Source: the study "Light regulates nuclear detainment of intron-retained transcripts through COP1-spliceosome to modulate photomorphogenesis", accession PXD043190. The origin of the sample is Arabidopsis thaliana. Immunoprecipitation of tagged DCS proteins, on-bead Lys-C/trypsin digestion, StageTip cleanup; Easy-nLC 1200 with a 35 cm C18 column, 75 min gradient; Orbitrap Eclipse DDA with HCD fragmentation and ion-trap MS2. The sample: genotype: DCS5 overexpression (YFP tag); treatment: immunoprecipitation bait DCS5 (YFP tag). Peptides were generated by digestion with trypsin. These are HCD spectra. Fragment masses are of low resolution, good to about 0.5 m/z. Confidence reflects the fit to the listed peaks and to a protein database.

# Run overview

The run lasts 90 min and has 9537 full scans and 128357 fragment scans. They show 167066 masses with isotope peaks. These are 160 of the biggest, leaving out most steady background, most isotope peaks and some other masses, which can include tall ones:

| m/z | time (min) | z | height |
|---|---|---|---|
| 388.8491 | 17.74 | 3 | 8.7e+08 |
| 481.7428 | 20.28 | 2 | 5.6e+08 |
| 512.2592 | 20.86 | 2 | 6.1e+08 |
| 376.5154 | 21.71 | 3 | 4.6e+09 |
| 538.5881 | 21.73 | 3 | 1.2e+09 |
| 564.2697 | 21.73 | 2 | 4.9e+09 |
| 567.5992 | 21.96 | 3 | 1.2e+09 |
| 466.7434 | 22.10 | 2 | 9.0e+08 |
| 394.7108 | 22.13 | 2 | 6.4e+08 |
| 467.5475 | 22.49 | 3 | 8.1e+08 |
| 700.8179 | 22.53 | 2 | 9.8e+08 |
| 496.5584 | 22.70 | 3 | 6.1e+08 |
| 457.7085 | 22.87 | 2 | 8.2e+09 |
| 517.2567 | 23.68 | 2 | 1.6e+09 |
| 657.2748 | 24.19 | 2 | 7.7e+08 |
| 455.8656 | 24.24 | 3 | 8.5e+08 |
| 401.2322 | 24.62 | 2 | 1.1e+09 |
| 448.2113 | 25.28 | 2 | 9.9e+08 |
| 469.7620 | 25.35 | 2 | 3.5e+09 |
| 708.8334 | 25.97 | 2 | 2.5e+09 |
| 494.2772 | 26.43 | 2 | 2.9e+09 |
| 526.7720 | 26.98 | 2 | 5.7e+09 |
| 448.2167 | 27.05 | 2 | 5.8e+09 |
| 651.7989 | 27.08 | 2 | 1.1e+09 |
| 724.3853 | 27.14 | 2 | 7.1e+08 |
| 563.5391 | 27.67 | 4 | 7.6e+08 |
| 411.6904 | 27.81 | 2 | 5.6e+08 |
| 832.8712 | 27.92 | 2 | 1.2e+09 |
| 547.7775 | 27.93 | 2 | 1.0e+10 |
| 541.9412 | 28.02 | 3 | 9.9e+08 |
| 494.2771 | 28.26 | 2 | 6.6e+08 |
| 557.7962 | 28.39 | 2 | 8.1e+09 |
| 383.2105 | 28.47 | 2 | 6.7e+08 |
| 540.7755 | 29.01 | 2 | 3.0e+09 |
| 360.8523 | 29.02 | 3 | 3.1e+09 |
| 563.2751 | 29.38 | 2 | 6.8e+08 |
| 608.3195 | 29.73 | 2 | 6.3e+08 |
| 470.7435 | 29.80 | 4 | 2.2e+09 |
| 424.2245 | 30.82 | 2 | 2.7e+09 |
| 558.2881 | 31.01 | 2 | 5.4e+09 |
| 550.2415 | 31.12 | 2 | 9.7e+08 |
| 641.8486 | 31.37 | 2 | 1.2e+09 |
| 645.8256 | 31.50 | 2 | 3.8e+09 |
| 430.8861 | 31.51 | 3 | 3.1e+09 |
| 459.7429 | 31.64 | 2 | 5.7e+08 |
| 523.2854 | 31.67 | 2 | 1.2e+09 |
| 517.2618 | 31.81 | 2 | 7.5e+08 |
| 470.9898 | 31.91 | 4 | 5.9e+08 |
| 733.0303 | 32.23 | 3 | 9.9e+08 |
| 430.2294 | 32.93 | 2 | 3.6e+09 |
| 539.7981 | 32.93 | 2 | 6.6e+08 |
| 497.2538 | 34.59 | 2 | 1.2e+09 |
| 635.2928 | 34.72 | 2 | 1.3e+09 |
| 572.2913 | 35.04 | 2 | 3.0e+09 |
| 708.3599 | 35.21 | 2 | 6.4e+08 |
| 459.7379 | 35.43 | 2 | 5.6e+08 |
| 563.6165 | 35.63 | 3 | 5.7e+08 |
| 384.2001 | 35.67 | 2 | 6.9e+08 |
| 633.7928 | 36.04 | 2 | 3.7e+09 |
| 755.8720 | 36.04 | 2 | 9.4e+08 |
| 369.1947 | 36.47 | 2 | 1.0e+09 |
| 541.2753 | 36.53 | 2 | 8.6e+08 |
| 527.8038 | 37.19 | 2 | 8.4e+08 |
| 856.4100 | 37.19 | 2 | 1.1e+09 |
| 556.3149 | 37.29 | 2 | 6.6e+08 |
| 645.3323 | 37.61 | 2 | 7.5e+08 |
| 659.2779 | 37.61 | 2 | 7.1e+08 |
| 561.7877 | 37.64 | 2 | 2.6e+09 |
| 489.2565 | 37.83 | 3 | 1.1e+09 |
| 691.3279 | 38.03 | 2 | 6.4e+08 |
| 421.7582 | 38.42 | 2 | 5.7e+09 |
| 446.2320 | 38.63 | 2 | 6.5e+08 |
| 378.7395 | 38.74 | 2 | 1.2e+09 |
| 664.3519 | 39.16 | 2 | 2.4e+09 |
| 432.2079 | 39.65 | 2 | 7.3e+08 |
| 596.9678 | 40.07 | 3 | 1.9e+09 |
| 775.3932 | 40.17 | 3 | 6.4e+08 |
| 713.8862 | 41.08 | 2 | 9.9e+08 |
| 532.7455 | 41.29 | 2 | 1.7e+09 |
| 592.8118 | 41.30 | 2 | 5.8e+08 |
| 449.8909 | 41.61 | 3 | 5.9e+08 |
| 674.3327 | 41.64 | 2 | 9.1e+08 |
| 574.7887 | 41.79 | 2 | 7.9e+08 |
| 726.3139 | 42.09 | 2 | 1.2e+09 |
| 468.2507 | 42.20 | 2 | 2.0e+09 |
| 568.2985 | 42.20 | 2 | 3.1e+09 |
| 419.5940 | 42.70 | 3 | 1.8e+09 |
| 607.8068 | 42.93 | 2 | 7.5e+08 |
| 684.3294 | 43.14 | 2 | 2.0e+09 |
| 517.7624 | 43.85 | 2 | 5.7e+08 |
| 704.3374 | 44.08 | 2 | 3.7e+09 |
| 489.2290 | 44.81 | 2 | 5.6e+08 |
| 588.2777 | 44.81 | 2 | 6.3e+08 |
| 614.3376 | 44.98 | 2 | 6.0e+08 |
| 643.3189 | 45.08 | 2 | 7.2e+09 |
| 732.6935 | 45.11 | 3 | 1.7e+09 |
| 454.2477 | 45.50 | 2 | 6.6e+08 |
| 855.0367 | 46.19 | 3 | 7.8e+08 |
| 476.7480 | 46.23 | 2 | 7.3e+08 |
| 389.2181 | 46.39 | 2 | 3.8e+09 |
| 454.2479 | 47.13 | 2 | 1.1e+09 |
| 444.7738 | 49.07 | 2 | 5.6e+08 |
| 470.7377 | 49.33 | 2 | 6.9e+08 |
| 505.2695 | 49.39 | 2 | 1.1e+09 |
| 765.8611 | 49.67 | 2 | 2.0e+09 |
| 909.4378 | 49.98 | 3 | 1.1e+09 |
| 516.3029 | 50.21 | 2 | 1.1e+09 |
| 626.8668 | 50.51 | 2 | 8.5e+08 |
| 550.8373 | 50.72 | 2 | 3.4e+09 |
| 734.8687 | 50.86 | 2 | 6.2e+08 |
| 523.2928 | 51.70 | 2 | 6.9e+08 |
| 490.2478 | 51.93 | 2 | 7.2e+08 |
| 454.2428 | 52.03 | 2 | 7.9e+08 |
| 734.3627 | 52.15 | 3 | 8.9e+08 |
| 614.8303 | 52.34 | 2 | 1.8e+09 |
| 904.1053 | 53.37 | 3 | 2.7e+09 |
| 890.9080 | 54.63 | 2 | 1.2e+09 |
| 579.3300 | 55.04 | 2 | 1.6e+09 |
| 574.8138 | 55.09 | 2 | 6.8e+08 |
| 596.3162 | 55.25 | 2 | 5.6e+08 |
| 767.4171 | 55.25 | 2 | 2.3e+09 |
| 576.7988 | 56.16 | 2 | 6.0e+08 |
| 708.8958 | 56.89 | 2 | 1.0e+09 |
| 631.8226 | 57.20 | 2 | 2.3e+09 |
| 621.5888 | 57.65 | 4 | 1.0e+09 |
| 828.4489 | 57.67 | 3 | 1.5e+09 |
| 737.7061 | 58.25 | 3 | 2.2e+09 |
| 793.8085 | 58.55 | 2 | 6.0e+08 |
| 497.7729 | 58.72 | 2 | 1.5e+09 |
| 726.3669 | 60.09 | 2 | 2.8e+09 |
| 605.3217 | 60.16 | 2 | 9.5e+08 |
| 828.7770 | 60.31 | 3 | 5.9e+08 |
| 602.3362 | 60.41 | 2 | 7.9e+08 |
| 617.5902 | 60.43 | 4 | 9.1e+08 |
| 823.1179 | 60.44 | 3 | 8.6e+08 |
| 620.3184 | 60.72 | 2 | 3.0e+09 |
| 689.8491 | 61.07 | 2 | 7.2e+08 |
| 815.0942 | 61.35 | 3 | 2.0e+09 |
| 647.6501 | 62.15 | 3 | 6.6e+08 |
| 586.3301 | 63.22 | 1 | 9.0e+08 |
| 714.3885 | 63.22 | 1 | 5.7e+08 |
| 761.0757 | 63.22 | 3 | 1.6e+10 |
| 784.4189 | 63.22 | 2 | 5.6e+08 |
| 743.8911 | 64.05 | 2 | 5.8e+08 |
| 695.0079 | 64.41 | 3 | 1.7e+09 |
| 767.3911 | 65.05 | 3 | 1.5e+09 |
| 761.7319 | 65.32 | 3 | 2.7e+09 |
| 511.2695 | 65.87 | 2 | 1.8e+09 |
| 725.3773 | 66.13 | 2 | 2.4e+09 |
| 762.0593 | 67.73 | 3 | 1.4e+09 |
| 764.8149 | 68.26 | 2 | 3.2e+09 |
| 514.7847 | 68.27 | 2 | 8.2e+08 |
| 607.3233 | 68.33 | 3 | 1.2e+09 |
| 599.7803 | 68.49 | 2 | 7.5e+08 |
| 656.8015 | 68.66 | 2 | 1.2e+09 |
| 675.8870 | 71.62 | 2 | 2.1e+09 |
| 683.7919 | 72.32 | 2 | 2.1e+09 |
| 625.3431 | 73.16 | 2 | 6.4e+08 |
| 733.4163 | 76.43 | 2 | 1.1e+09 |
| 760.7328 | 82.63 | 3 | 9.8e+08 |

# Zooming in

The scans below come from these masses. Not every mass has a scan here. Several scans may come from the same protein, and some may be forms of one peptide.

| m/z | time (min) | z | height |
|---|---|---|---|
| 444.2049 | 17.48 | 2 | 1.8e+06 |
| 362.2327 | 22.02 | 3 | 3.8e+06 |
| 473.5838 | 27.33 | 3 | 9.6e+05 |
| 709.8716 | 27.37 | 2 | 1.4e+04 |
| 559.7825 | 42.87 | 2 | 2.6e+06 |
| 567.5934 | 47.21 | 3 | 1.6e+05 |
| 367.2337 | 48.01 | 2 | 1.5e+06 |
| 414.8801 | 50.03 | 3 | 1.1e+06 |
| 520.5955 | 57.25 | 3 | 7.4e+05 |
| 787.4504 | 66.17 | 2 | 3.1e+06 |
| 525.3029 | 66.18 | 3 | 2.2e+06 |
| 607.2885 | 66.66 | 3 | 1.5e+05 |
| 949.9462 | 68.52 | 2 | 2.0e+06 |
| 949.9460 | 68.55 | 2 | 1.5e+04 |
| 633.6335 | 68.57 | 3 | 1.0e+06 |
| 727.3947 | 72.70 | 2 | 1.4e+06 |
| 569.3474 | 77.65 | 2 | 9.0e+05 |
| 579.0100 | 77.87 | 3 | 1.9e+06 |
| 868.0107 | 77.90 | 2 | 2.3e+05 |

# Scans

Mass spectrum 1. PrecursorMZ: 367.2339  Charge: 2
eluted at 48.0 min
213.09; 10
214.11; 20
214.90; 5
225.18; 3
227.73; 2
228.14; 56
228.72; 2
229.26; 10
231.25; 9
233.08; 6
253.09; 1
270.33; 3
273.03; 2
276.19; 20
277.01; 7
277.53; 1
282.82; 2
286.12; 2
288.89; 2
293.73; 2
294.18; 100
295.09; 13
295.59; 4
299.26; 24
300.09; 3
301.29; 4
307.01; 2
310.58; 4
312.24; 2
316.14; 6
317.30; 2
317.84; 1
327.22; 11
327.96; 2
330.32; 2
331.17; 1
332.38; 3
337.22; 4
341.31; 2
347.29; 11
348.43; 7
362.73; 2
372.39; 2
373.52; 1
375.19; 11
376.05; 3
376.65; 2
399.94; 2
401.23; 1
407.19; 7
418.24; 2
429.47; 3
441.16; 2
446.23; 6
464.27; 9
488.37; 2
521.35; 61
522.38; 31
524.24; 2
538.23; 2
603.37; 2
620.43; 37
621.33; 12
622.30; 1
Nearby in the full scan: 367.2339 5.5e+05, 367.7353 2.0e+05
Candidate sequences:
1. LVGGLFK (secure)
Peak identities: y2 at 294.18 | y3 at 407.19 | y4 at 464.27 | y5 at 521.35 | y6 at 620.43 | b2 at 213.09 | b3 at 270.33 | b4 at 327.22 | y2-H2O at 276.19 | y6-NH3 at 603.37 | a4 at 299.26 | y6 M+1 at 621.33

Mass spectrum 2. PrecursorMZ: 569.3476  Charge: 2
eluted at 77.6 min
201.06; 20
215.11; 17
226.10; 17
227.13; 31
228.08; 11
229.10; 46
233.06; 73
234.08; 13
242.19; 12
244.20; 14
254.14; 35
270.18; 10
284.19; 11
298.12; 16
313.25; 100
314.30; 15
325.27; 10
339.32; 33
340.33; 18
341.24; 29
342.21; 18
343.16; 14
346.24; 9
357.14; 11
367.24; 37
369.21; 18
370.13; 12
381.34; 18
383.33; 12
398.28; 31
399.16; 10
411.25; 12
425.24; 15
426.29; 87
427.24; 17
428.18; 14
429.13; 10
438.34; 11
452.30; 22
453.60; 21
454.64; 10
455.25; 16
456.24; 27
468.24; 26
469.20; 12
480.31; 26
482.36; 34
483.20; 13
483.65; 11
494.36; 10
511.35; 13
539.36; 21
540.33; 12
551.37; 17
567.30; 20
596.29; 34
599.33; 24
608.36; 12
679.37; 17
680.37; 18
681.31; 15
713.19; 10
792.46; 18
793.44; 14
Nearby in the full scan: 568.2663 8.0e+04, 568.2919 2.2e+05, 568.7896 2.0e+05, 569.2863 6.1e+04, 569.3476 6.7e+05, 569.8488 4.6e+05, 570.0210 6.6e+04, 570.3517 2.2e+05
Candidate sequences:
1. IAQIIGPVLDV (secure)
Peak identities: y2 at 233.06 | y3 at 346.24 | y6 at 599.33 | b3 at 313.25 | b4 at 426.29 | b5 at 539.36 | b6 at 596.29 | b8 at 792.46 | y2-H2O at 215.11 | a4 at 398.28

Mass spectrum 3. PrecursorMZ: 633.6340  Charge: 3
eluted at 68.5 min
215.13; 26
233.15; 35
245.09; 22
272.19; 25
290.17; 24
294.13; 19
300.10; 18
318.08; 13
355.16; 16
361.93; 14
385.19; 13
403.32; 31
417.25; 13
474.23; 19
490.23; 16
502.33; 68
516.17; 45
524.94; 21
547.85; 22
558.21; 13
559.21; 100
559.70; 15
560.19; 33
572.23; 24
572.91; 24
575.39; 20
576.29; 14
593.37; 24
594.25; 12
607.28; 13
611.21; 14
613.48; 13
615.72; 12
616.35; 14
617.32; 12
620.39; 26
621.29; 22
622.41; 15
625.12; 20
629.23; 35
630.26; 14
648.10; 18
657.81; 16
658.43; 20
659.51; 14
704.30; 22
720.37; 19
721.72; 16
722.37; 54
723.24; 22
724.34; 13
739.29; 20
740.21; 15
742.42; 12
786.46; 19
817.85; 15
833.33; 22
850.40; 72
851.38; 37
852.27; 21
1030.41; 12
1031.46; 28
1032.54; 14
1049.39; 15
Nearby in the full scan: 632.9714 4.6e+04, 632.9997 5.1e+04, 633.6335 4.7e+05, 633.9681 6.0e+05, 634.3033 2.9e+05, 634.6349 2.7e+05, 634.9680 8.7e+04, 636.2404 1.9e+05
Candidate sequences:
1. M[+15.9949]PSAVGYQPTLSTEMGTL (secure)
Peak identities: y2 at 233.15 | y3 at 290.17 | y8 at 851.38 | b2 at 245.09 | b5 at 502.33 | b6 at 559.21 | b7 at 722.37 | b8 at 850.40 | b10²⁺ at 524.94 | y2-H2O at 215.13 | y3-H2O at 272.19 | y7-H2O at 720.37 | b4-H2O at 385.19 | b7-H2O at 704.30 | b9²⁺ or a5 at 474.23 | b8-NH3 or y8-H2O at 833.33 | y10-H2O or b10-NH3 at 1031.46 | b7 M+1 at 723.24 | y8 M+1 at 852.27

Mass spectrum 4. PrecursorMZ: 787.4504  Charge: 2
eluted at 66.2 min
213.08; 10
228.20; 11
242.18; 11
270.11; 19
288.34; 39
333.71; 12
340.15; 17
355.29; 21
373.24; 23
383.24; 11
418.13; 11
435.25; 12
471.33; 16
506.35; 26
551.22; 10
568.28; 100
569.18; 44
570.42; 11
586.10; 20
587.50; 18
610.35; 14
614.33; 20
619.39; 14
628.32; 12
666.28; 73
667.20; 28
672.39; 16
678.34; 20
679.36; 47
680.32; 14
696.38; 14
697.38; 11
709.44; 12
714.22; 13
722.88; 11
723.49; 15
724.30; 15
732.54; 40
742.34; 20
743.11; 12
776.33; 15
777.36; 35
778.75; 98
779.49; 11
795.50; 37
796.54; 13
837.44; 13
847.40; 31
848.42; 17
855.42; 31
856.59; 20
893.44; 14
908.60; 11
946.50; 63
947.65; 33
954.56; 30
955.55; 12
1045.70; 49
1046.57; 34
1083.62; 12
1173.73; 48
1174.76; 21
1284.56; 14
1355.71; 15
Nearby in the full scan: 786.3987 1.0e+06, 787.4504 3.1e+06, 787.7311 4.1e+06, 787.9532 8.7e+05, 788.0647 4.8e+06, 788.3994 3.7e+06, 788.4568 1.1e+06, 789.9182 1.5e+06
Candidate sequences:
1. ETGIKVVDLLAPYR (secure)
Peak identities: y3 at 435.25 | y4 at 506.35 | y5 at 619.39 | y6 at 732.54 | y7 at 847.40 | y8 at 946.50 | y9 at 1045.70 | y10 at 1173.73 | y10²⁺ at 587.50 | y12²⁺ at 672.39 | b3 at 288.34 | b6 at 628.32 | b2-H2O at 213.08 | b3-H2O at 270.11 | b4-H2O at 383.24 | b6-H2O at 610.35 | b7-H2O at 709.44 | a4 at 373.24 | precursor-H2O²⁺ at 778.75 | y7 M+1 at 848.42 | y8 M+1 at 947.65 | y9 M+1 at 1046.57 | y10 M+1 at 1174.76

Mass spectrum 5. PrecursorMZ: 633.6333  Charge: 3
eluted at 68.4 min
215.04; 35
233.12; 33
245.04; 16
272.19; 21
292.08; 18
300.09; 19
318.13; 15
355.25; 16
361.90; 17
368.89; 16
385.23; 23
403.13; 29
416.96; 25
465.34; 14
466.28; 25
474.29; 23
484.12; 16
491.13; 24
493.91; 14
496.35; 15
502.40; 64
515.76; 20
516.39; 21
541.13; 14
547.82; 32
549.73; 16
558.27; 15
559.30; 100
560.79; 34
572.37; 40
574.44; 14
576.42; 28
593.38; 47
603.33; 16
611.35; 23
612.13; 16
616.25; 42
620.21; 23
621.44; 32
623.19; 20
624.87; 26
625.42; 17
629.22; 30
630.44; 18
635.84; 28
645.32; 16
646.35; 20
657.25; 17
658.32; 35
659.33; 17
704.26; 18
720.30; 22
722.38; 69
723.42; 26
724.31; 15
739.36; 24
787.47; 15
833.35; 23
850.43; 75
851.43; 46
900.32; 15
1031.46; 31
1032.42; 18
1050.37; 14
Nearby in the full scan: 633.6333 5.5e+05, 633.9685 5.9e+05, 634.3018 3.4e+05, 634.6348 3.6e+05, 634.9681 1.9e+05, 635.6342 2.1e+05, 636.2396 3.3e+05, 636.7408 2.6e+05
The same precursor as scan 3 and at about the same time. The peaks in common include scan 3's b2, b5, b6, b7, b8, y2 and y8.
Candidate sequences:
1. M[+15.9949]PSAVGYQPTLSTEMGTL (probable)
Peak identities: y2 at 233.12 | y8 at 851.43 | b2 at 245.04 | b4 at 403.13 | b5 at 502.40 | b6 at 559.30 | b7 at 722.38 | b8 at 850.43 | b12²⁺ at 624.87 | y3-H2O at 272.19 | b4-H2O at 385.23 | b9-H2O²⁺ at 465.34 | b10-H2O²⁺ at 515.76 | b11-H2O²⁺ at 572.37 | b9²⁺ or a5 at 474.29 | b8-NH3 or y8-H2O at 833.35 | b7 M+1 at 723.42

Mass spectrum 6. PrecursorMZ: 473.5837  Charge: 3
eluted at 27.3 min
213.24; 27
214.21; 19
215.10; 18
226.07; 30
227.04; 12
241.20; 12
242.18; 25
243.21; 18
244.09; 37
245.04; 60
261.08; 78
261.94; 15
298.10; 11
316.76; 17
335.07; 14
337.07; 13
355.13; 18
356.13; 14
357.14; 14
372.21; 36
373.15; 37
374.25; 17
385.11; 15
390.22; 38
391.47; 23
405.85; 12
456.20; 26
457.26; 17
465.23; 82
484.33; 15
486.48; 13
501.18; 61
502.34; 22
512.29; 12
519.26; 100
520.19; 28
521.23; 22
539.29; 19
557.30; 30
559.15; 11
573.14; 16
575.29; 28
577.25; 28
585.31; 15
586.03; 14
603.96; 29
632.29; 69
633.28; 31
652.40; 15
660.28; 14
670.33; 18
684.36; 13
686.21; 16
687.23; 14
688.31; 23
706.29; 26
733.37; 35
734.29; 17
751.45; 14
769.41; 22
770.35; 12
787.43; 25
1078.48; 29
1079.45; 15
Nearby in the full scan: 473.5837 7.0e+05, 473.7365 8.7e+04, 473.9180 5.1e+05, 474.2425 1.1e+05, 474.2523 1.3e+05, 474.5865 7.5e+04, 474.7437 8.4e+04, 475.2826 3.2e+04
Candidate sequences:
1. VLKDETTIEENK (secure)
Peak identities: y2 at 261.08 | y3 at 390.22 | y4 at 519.26 | y5 at 632.29 | y5²⁺ at 316.76 | y6 at 733.37 | y9 at 1078.48 | y10²⁺ at 603.96 | y11²⁺ at 660.28 | b2 at 213.24 | b4 at 456.20 | b5 at 585.31 | b7 at 787.43 | y2-NH3 at 244.09 | y3-H2O at 372.21 | y3-NH3 at 373.15 | y4-H2O at 501.18 | b7-H2O at 769.41 | a5 at 557.30 | y4-H2O M+1 at 502.34 | y4 M+1 at 520.19 | y5 M+1 at 633.28 | y6 M+1 at 734.29 | b7-H2O M+1 at 770.35 | y9 M+1 at 1079.45

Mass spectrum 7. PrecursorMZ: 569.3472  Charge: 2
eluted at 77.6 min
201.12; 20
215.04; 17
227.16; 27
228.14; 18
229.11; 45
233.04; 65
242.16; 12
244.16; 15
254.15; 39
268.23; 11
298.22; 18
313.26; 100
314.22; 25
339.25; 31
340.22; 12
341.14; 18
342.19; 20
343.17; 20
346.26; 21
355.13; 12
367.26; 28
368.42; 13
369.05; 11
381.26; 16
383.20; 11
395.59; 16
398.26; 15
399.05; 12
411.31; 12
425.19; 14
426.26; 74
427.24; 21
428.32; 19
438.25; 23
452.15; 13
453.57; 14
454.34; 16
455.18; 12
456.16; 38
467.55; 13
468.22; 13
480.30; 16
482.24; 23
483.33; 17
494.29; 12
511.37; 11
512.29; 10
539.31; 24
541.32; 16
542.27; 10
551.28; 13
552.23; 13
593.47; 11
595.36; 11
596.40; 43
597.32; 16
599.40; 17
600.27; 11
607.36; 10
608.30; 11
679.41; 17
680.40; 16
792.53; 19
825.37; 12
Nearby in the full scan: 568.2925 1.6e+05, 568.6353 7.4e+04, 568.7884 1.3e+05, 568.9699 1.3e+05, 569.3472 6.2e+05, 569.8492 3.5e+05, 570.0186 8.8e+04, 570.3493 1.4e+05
The same precursor as scan 2 and at about the same time. Recurring here: that scan's b3, b4, b5, b6, b8, y2, y3 and y6.
Candidate sequences:
1. IAQIIGPVLDV (secure)
Peak identities: y2 at 233.04 | y3 at 346.26 | y6 at 599.40 | b3 at 313.26 | b4 at 426.26 | b5 at 539.31 | b6 at 596.40 | b8 at 792.53 | a4 at 398.26 | b6 M+1 at 597.32

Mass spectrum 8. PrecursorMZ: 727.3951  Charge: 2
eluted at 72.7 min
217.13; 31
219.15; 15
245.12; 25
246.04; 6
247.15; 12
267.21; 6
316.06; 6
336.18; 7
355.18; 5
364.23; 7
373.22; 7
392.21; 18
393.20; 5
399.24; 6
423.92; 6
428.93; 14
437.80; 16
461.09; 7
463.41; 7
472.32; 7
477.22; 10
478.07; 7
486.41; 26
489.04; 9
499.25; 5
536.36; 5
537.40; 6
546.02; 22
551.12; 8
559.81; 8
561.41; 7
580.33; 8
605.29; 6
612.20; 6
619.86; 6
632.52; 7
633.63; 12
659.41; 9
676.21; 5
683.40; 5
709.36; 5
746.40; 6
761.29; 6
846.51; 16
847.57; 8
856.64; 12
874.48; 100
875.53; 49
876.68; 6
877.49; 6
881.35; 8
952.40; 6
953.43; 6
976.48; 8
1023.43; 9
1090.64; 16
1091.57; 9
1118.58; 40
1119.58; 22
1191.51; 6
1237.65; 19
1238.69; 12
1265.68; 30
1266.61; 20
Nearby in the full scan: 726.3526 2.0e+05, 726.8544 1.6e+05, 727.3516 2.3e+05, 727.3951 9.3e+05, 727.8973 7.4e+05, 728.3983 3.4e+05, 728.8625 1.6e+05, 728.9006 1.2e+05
Candidate sequences:
1. IERFLSQPFFVA (secure)
Peak identities: y3 at 336.18 | y5 at 580.33 | b3 at 399.24 | b5 at 659.41 | b6 at 746.40 | b7 at 874.48 | b7²⁺ at 437.80 | b8²⁺ at 486.41 | b9 at 1118.58 | b10 at 1265.68 | b10²⁺ at 633.63 | a7 at 846.51 | a9 at 1090.64 | a10 at 1237.65 | b7 M+1 at 875.53 | b9 M+1 at 1119.58 | b10 M+1 at 1266.61

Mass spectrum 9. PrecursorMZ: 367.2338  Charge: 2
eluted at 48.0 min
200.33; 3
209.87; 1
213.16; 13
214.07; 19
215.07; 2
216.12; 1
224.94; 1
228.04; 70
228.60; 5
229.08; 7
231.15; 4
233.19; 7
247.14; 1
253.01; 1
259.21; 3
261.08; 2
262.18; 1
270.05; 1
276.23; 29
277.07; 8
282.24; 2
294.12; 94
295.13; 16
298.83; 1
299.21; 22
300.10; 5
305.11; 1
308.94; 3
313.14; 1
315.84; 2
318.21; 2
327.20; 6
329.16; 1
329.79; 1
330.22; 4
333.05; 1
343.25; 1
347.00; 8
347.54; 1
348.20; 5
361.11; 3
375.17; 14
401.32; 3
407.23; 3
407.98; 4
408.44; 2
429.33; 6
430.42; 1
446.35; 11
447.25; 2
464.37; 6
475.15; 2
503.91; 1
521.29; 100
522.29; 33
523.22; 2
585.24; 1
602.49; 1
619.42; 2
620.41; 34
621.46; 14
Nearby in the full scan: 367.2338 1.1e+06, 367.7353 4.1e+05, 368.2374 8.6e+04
Same precursor as scan 1 and at about the same time. The peaks in common include that scan's b2, b4, y2, y3, y4, y5 and y6.
Candidate sequences:
1. LVGGLFK (secure)
Peak identities: y2 at 294.12 | y3 at 407.23 | y4 at 464.37 | y5 at 521.29 | y6 at 620.41 | b2 at 213.16 | b4 at 327.20 | y2-H2O at 276.23 | a4 at 299.21 | y5 M+1 at 522.29 | y6 M+1 at 621.46

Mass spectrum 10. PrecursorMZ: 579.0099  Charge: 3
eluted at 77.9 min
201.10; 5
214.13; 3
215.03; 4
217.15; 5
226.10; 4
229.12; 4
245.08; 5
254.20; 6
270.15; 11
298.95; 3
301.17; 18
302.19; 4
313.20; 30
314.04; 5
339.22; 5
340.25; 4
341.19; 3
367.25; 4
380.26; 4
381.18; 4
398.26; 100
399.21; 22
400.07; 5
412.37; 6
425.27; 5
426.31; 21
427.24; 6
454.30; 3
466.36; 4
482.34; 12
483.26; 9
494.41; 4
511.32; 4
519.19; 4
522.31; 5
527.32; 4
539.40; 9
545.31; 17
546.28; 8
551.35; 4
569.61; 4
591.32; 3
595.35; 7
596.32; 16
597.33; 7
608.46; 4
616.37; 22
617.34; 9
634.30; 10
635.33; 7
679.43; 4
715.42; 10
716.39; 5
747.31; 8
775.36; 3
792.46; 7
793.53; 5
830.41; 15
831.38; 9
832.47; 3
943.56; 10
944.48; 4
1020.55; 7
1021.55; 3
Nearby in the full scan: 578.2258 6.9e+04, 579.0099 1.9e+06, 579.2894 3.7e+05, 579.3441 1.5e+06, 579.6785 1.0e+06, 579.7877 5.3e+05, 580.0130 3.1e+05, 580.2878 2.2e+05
Compared with scan 2, the neutral mass is about 597.33 Da heavier. Recurring here: that scan's b3, b4, b5 and b8. Moved by the same mass: that scan's y2 to 830.41 (y8 here), y3 to 943.56 (y9 here).
Candidate sequences:
1. IAQIIGPVLDVAFPPGK (secure)
Peak identities: y3 at 301.17 | y4 at 398.26 | y5 at 545.31 | y6 at 616.37 | y7 at 715.42 | y8 at 830.41 | y9 at 943.56 | b3 at 313.20 | b4 at 426.31 | b5 at 539.40 | b5²⁺ at 270.15 | b8 at 792.46 | b10 at 1020.55 | y4-H2O at 380.26 | y5-H2O at 527.32 | b6 or b12²⁺ at 596.32 | y4 M+1 at 399.21 | b4 M+1 at 427.24 | y5 M+1 at 546.28 | y6 M+1 at 617.34 | y7 M+1 at 716.39 | y8 M+1 at 831.38 | y9 M+1 at 944.48 | b10 M+1 at 1021.55

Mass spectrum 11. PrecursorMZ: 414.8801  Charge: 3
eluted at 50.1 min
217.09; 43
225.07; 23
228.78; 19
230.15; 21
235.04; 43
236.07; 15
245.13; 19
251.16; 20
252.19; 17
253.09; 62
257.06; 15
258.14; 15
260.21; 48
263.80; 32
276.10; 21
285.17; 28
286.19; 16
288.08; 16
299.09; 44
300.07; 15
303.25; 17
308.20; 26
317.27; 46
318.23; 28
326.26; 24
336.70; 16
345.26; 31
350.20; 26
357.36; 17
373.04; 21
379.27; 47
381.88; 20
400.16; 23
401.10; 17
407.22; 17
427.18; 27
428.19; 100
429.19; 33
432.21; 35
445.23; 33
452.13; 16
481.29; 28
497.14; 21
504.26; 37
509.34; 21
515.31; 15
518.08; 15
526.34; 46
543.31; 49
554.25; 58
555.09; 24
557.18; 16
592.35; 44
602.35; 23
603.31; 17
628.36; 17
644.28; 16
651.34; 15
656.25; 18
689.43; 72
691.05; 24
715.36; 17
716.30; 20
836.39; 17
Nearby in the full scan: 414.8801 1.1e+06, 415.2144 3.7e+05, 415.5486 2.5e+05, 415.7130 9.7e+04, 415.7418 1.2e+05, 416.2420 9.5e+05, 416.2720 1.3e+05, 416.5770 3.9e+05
Candidate sequences:
1. GPDHFPFQGLK (secure)
Peak identities: y2 at 260.21 | y3 at 317.27 | y4 at 445.23 | y5 at 592.35 | y6 at 689.43 | y6²⁺ at 345.26 | y7 at 836.39 | b4 at 407.22 | b5 at 554.25 | b6 at 651.34 | b6²⁺ at 326.26 | b7²⁺ at 400.16 | b5 M+1 at 555.09

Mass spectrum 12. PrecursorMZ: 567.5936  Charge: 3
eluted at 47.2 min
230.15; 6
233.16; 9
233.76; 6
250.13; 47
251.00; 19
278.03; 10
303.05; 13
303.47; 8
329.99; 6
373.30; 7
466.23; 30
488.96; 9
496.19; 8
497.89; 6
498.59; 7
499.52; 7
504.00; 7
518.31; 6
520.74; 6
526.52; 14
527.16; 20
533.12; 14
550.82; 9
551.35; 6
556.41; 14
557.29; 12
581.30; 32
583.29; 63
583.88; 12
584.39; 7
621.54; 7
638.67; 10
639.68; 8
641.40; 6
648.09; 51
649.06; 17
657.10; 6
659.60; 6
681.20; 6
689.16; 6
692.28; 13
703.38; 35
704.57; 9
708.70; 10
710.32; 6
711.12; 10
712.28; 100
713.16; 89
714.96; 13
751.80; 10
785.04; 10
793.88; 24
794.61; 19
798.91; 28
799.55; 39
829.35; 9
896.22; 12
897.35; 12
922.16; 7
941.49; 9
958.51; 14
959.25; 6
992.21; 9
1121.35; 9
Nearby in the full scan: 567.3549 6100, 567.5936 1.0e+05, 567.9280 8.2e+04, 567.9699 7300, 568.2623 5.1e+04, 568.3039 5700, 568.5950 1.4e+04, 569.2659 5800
Candidate sequences:
1. NYEELRWEDYQR (secure)
Peak identities: y2 at 303.05 | y3 at 466.23 | y3²⁺ at 233.76 | y4 at 581.30 | y5 at 710.32 | y6 at 896.22 | y7²⁺ at 527.16 | y8²⁺ at 583.29 | y9²⁺ at 648.09 | y10²⁺ at 712.28 | y11²⁺ at 793.88 | b2 at 278.03 | b7²⁺ at 496.19 | y5-H2O at 692.28 | y10-H2O²⁺ at 703.38 | a2 at 250.13

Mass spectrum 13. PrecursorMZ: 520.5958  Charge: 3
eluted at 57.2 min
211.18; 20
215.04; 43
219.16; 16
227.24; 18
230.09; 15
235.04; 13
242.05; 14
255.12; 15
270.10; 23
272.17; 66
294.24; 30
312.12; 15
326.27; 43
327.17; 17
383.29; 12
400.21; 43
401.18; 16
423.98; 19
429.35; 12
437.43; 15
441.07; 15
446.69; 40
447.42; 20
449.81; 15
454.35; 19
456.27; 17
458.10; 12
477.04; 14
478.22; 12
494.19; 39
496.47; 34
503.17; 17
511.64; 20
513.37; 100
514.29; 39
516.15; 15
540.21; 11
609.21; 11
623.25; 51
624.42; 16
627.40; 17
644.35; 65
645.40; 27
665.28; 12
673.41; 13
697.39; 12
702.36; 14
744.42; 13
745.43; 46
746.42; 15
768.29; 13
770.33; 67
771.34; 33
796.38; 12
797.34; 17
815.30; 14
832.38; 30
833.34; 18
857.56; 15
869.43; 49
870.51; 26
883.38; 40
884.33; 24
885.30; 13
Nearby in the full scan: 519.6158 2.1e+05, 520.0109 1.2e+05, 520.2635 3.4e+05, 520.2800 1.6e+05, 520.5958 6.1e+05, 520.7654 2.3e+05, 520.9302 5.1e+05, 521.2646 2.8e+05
Candidate sequences:
1. VDPLDSTSTMLQPR (secure)
Peak identities: y2 at 272.17 | y3 at 400.21 | y4 at 513.37 | y5 at 644.35 | y6 at 745.43 | y7 at 832.38 | y12²⁺ at 673.41 | b2 at 215.04 | b3 at 312.12 | b5 at 540.21 | b8 at 815.30 | y2-NH3 at 255.12 | b8-H2O at 797.34 | b6 or y5-NH3 at 627.40 | y3 M+1 at 401.18 | y4 M+1 at 514.29 | y5 M+1 at 645.40 | y6 M+1 at 746.42 | y7 M+1 at 833.34

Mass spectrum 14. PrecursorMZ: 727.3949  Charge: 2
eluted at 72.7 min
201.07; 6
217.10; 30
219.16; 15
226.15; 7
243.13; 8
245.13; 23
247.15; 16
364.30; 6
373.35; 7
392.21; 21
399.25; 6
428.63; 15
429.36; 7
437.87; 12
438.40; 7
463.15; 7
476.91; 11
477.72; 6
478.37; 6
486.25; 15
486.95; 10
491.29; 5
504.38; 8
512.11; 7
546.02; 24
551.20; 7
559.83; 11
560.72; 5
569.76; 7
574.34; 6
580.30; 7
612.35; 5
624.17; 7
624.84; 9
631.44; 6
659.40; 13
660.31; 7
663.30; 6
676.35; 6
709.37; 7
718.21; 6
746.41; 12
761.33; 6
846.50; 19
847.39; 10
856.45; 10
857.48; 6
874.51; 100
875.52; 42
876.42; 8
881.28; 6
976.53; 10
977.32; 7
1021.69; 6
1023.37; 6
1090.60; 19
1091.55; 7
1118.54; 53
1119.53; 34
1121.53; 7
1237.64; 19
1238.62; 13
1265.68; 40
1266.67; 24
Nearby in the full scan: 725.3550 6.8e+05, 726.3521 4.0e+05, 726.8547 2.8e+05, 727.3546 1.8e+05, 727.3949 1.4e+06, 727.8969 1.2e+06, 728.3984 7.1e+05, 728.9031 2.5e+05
Same precursor as scan 8 and at about the same time. The peaks in common include scan 8's b5, b6, b7, b7²⁺, b8²⁺, b9, b10 and y5.
Candidate sequences:
1. IERFLSQPFFVA (secure)
Peak identities: y5 at 580.30 | b2 at 243.13 | b3 at 399.25 | b5 at 659.40 | b6 at 746.41 | b7 at 874.51 | b7²⁺ at 437.87 | b8²⁺ at 486.25 | b9 at 1118.54 | b9²⁺ at 559.83 | b10 at 1265.68 | b2-NH3 at 226.15 | b7-H2O at 856.45 | a5 at 631.44 | a7 at 846.50 | a9 at 1090.60 | a10 at 1237.64 | b5 M+1 at 660.31 | b7 M+1 at 875.52 | b9 M+1 at 1119.53 | b10 M+1 at 1266.67

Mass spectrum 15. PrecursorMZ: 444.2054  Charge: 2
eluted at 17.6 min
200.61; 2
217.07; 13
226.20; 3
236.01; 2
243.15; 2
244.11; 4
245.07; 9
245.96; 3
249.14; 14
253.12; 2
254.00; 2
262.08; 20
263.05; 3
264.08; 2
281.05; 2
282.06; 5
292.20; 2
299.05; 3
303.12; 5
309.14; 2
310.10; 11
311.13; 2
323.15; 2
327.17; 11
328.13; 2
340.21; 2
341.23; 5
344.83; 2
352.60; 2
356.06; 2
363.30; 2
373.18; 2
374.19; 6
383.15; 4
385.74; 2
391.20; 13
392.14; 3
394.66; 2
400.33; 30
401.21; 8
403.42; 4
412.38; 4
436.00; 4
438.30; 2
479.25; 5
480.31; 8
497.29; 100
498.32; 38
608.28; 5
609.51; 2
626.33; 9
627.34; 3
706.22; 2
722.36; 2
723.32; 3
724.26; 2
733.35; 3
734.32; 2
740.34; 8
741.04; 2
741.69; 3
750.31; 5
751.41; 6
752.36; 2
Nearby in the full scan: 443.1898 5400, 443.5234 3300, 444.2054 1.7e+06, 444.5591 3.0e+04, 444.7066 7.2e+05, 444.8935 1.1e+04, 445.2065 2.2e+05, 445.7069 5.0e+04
Candidate sequences:
1. M[+15.9949]NEPPGAR (secure)
Peak identities: y3 at 303.12 | y4 at 400.33 | y5 at 497.29 | y5²⁺ at 249.14 | y6 at 626.33 | y7 at 740.34 | b2 at 262.08 | b3 at 391.20 | y5-H2O at 479.25 | y5-NH3 at 480.31 | y6-H2O at 608.28 | y7-H2O at 722.36 | y7-NH3 at 723.32 | b2-H2O at 244.11 | b2-NH3 at 245.07 | b3-NH3 at 374.19 | b3 M+1 at 392.14 | y4 M+1 at 401.21 | y5 M+1 at 498.32 | y6 M+1 at 627.34 | y7-NH3 M+1 at 724.26

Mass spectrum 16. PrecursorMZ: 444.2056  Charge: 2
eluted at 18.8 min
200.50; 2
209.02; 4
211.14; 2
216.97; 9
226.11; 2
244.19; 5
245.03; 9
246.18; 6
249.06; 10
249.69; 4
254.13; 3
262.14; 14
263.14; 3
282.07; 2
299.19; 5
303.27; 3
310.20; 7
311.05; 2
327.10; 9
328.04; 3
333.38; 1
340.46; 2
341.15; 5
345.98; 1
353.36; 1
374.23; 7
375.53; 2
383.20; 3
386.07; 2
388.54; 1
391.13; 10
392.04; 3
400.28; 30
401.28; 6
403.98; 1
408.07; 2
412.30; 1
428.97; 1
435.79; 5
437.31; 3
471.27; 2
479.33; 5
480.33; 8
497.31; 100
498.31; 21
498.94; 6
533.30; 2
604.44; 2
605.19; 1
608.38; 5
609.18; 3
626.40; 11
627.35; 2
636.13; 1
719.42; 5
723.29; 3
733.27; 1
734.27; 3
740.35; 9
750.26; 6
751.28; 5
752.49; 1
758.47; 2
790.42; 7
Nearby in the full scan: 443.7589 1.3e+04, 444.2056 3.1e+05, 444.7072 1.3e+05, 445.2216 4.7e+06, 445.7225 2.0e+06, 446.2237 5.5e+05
Same precursor as scan 15. Recurring here: scan 15's b2, b3, y3, y4, y5, y5²⁺, y6 and y7.
Candidate sequences:
1. M[+15.9949]NEPPGAR (secure)
Peak identities: y2 at 246.18 | y3 at 303.27 | y4 at 400.28 | y5 at 497.31 | y5²⁺ at 249.06 | y6 at 626.40 | y7 at 740.35 | b2 at 262.14 | b3 at 391.13 | y4-NH3 at 383.20 | y5-H2O at 479.33 | y5-NH3 at 480.33 | y6-H2O at 608.38 | b2-H2O at 244.19 | b2-NH3 at 245.03 | b3-NH3 at 374.23 | b3 M+1 at 392.04 | y4 M+1 at 401.28 | y5 M+1 at 498.31 | y6-H2O M+1 at 609.18 | y6 M+1 at 627.35

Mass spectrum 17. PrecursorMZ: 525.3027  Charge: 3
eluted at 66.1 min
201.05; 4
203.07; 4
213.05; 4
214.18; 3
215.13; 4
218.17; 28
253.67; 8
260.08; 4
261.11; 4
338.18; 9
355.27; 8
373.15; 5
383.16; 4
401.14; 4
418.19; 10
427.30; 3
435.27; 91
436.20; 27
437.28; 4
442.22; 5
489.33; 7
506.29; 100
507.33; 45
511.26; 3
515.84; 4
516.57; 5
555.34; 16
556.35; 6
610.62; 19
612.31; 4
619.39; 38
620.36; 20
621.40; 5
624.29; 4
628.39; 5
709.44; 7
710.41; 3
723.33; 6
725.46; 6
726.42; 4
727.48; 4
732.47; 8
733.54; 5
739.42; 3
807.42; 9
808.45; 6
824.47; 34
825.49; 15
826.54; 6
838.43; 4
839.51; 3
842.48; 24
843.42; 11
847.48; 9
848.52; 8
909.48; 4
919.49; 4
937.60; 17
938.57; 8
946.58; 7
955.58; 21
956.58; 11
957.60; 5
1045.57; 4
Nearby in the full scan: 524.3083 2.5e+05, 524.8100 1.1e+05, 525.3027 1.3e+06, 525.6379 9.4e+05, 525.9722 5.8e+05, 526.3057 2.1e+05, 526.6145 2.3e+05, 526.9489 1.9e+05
Same neutral mass as scan 4, at another charge and at about the same time. Shared peaks include that scan's b6, y3, y4, y5, y6, y7, y8 and y9.
Candidate sequences:
1. ETGIKVVDLLAPYR (secure)
Peak identities: y2 at 338.18 | y3 at 435.27 | y3²⁺ at 218.17 | y4 at 506.29 | y4²⁺ at 253.67 | y5 at 619.39 | y6 at 732.47 | y7 at 847.48 | y8 at 946.58 | y9 at 1045.57 | b4 at 401.14 | b6 at 628.39 | b8 at 842.48 | b9 at 955.58 | y3-NH3 at 418.19 | b7-H2O at 709.44 | b7-H2O²⁺ at 355.27 | b8-H2O at 824.47 | b9-H2O at 937.60 | a2 at 203.07 | a3 at 260.08 | y3 M+1 at 436.20 | y4 M+1 at 507.33 | y5 M+1 at 620.36 | y6 M+1 at 733.54 | b8-H2O M+1 at 825.49 | b8 M+1 at 843.42 | b9-H2O M+1 at 938.57 | b9 M+1 at 956.58

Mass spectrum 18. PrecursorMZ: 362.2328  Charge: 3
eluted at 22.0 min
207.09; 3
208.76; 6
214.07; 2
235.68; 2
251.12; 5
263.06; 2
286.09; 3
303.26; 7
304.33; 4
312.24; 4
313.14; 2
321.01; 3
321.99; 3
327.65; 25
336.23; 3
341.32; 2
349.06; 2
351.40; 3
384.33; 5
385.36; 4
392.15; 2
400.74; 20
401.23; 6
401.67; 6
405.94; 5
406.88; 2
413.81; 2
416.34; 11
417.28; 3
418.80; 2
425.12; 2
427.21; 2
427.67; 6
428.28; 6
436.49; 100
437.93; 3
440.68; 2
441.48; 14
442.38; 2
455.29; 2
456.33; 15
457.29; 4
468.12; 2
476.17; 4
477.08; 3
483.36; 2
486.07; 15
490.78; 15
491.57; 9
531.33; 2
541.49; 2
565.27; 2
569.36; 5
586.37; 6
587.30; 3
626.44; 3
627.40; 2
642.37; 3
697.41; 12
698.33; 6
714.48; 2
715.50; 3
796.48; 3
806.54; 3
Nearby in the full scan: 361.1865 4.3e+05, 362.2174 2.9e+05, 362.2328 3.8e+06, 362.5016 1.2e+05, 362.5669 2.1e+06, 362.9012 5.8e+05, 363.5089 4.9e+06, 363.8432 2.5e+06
Candidate sequences: unassigned

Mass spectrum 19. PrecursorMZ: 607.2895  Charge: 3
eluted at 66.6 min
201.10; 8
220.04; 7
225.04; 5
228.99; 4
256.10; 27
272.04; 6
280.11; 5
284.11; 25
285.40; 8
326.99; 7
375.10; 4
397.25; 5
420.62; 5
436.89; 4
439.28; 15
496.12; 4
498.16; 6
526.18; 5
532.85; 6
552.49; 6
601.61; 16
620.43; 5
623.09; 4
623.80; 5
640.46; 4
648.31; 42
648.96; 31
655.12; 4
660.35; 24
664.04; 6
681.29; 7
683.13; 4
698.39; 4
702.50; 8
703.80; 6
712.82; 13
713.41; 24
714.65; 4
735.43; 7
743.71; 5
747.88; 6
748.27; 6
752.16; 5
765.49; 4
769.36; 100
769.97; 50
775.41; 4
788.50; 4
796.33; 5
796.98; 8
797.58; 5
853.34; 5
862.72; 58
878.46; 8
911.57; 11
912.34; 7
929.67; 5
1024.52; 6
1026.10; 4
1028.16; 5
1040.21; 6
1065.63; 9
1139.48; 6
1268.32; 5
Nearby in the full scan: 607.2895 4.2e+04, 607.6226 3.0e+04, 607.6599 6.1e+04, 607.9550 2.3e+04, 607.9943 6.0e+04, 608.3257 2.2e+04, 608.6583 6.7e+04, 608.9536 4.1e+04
Candidate sequences:
1. IDPMHSDLDDEILGLH (favoured)
Peak identities: y4 at 439.28 | y5 at 552.49 | y8 at 911.57 | b2 at 228.99 | a2 at 201.10 | precursor-H2O³⁺ at 601.61

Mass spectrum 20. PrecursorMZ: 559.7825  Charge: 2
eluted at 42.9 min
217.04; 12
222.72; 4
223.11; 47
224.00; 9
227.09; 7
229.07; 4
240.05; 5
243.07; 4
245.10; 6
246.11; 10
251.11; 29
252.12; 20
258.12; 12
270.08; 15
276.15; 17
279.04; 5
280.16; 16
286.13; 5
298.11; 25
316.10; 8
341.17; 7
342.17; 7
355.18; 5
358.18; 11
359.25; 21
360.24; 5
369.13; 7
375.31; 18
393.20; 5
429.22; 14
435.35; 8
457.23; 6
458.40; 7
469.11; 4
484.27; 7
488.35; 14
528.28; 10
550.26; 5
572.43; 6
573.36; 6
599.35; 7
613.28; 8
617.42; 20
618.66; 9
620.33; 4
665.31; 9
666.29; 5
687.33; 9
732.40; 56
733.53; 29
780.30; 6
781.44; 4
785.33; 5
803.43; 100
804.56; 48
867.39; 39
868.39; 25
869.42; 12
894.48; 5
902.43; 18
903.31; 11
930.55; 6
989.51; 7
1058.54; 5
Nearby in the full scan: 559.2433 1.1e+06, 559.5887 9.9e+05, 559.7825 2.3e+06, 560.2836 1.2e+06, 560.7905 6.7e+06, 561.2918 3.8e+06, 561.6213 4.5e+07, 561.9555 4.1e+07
Candidate sequences:
1. ESVADELVEK (secure)
Peak identities: y2 at 276.15 | y3 at 375.31 | y4 at 488.35 | y5 at 617.42 | y6 at 732.40 | y7 at 803.43 | y8 at 902.43 | y9 at 989.51 | b2 at 217.04 | b3 at 316.10 | y2-H2O at 258.12 | y3-NH3 at 358.18 | y5-H2O at 599.35 | y7-H2O at 785.33 | b3-H2O at 298.11 | b4-H2O at 369.13 | b5-H2O at 484.27 | b6-H2O at 613.28 | a4 at 359.25 | y6 M+1 at 733.53 | y7 M+1 at 804.56 | y8 M+1 at 903.31

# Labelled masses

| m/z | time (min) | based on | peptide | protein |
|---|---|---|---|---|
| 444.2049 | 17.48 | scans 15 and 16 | M[+15.9949]NEPPGAR | atpB (or a close relative) |
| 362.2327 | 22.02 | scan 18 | not assigned | - |
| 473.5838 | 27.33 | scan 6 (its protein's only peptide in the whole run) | VLKDETTIEENK | RAD23C (rests on one peptide) |
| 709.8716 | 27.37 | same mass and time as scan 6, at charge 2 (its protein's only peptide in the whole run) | VLKDETTIEENK | RAD23C (rests on one peptide) |
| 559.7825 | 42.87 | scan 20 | ESVADELVEK | ALDH11A3 |
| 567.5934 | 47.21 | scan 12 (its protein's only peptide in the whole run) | NYEELRWEDYQR | NUP98A (rests on one peptide) |
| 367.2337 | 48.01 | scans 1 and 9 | LVGGLFK | Vacuolar membrane protease (Q0WVZ7) |
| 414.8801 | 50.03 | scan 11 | GPDHFPFQGLK | ALDH11A3 |
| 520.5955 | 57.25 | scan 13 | VDPLDSTSTMLQPR | atpB |
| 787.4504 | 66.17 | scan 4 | ETGIKVVDLLAPYR | atpB |
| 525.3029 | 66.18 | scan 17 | ETGIKVVDLLAPYR | atpB |
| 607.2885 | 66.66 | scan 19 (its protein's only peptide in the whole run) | IDPMHSDLDDEILGLH (uncertain) | At1g29060, if the peptide is right (rests on one peptide) |
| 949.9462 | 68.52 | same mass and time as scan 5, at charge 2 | M[+15.9949]PSAVGYQPTLSTEMGTL | atpB |
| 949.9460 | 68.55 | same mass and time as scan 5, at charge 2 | M[+15.9949]PSAVGYQPTLSTEMGTL | atpB |
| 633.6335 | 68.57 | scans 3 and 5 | M[+15.9949]PSAVGYQPTLSTEMGTL | atpB |
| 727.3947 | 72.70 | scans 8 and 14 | IERFLSQPFFVA | atpB |
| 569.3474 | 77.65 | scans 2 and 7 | IAQIIGPVLDV | atpB |
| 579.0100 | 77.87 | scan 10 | IAQIIGPVLDVAFPPGK | atpB |
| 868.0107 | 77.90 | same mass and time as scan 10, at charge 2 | IAQIIGPVLDVAFPPGK | atpB |

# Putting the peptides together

- Scans 2, 3, 4, 5, 7, 8, 10, 13, 14, 15, 16 and 17: 7 peptides of ATP synthase subunit beta, chloroplastic (atpB, P19366). These scans cover residues 23-39, 150-163, 239-246, 292-309, 365-378 and 427-438 of its 498 residues. 1 of the peptides could also come from a close relative.
- Scans 11 and 20: 2 peptides of NADP-dependent glyceraldehyde-3-phosphate dehydrogenase (ALDH11A3, Q1WIQ6). These scans cover residues 308-317 and 452-462 of its 496 residues.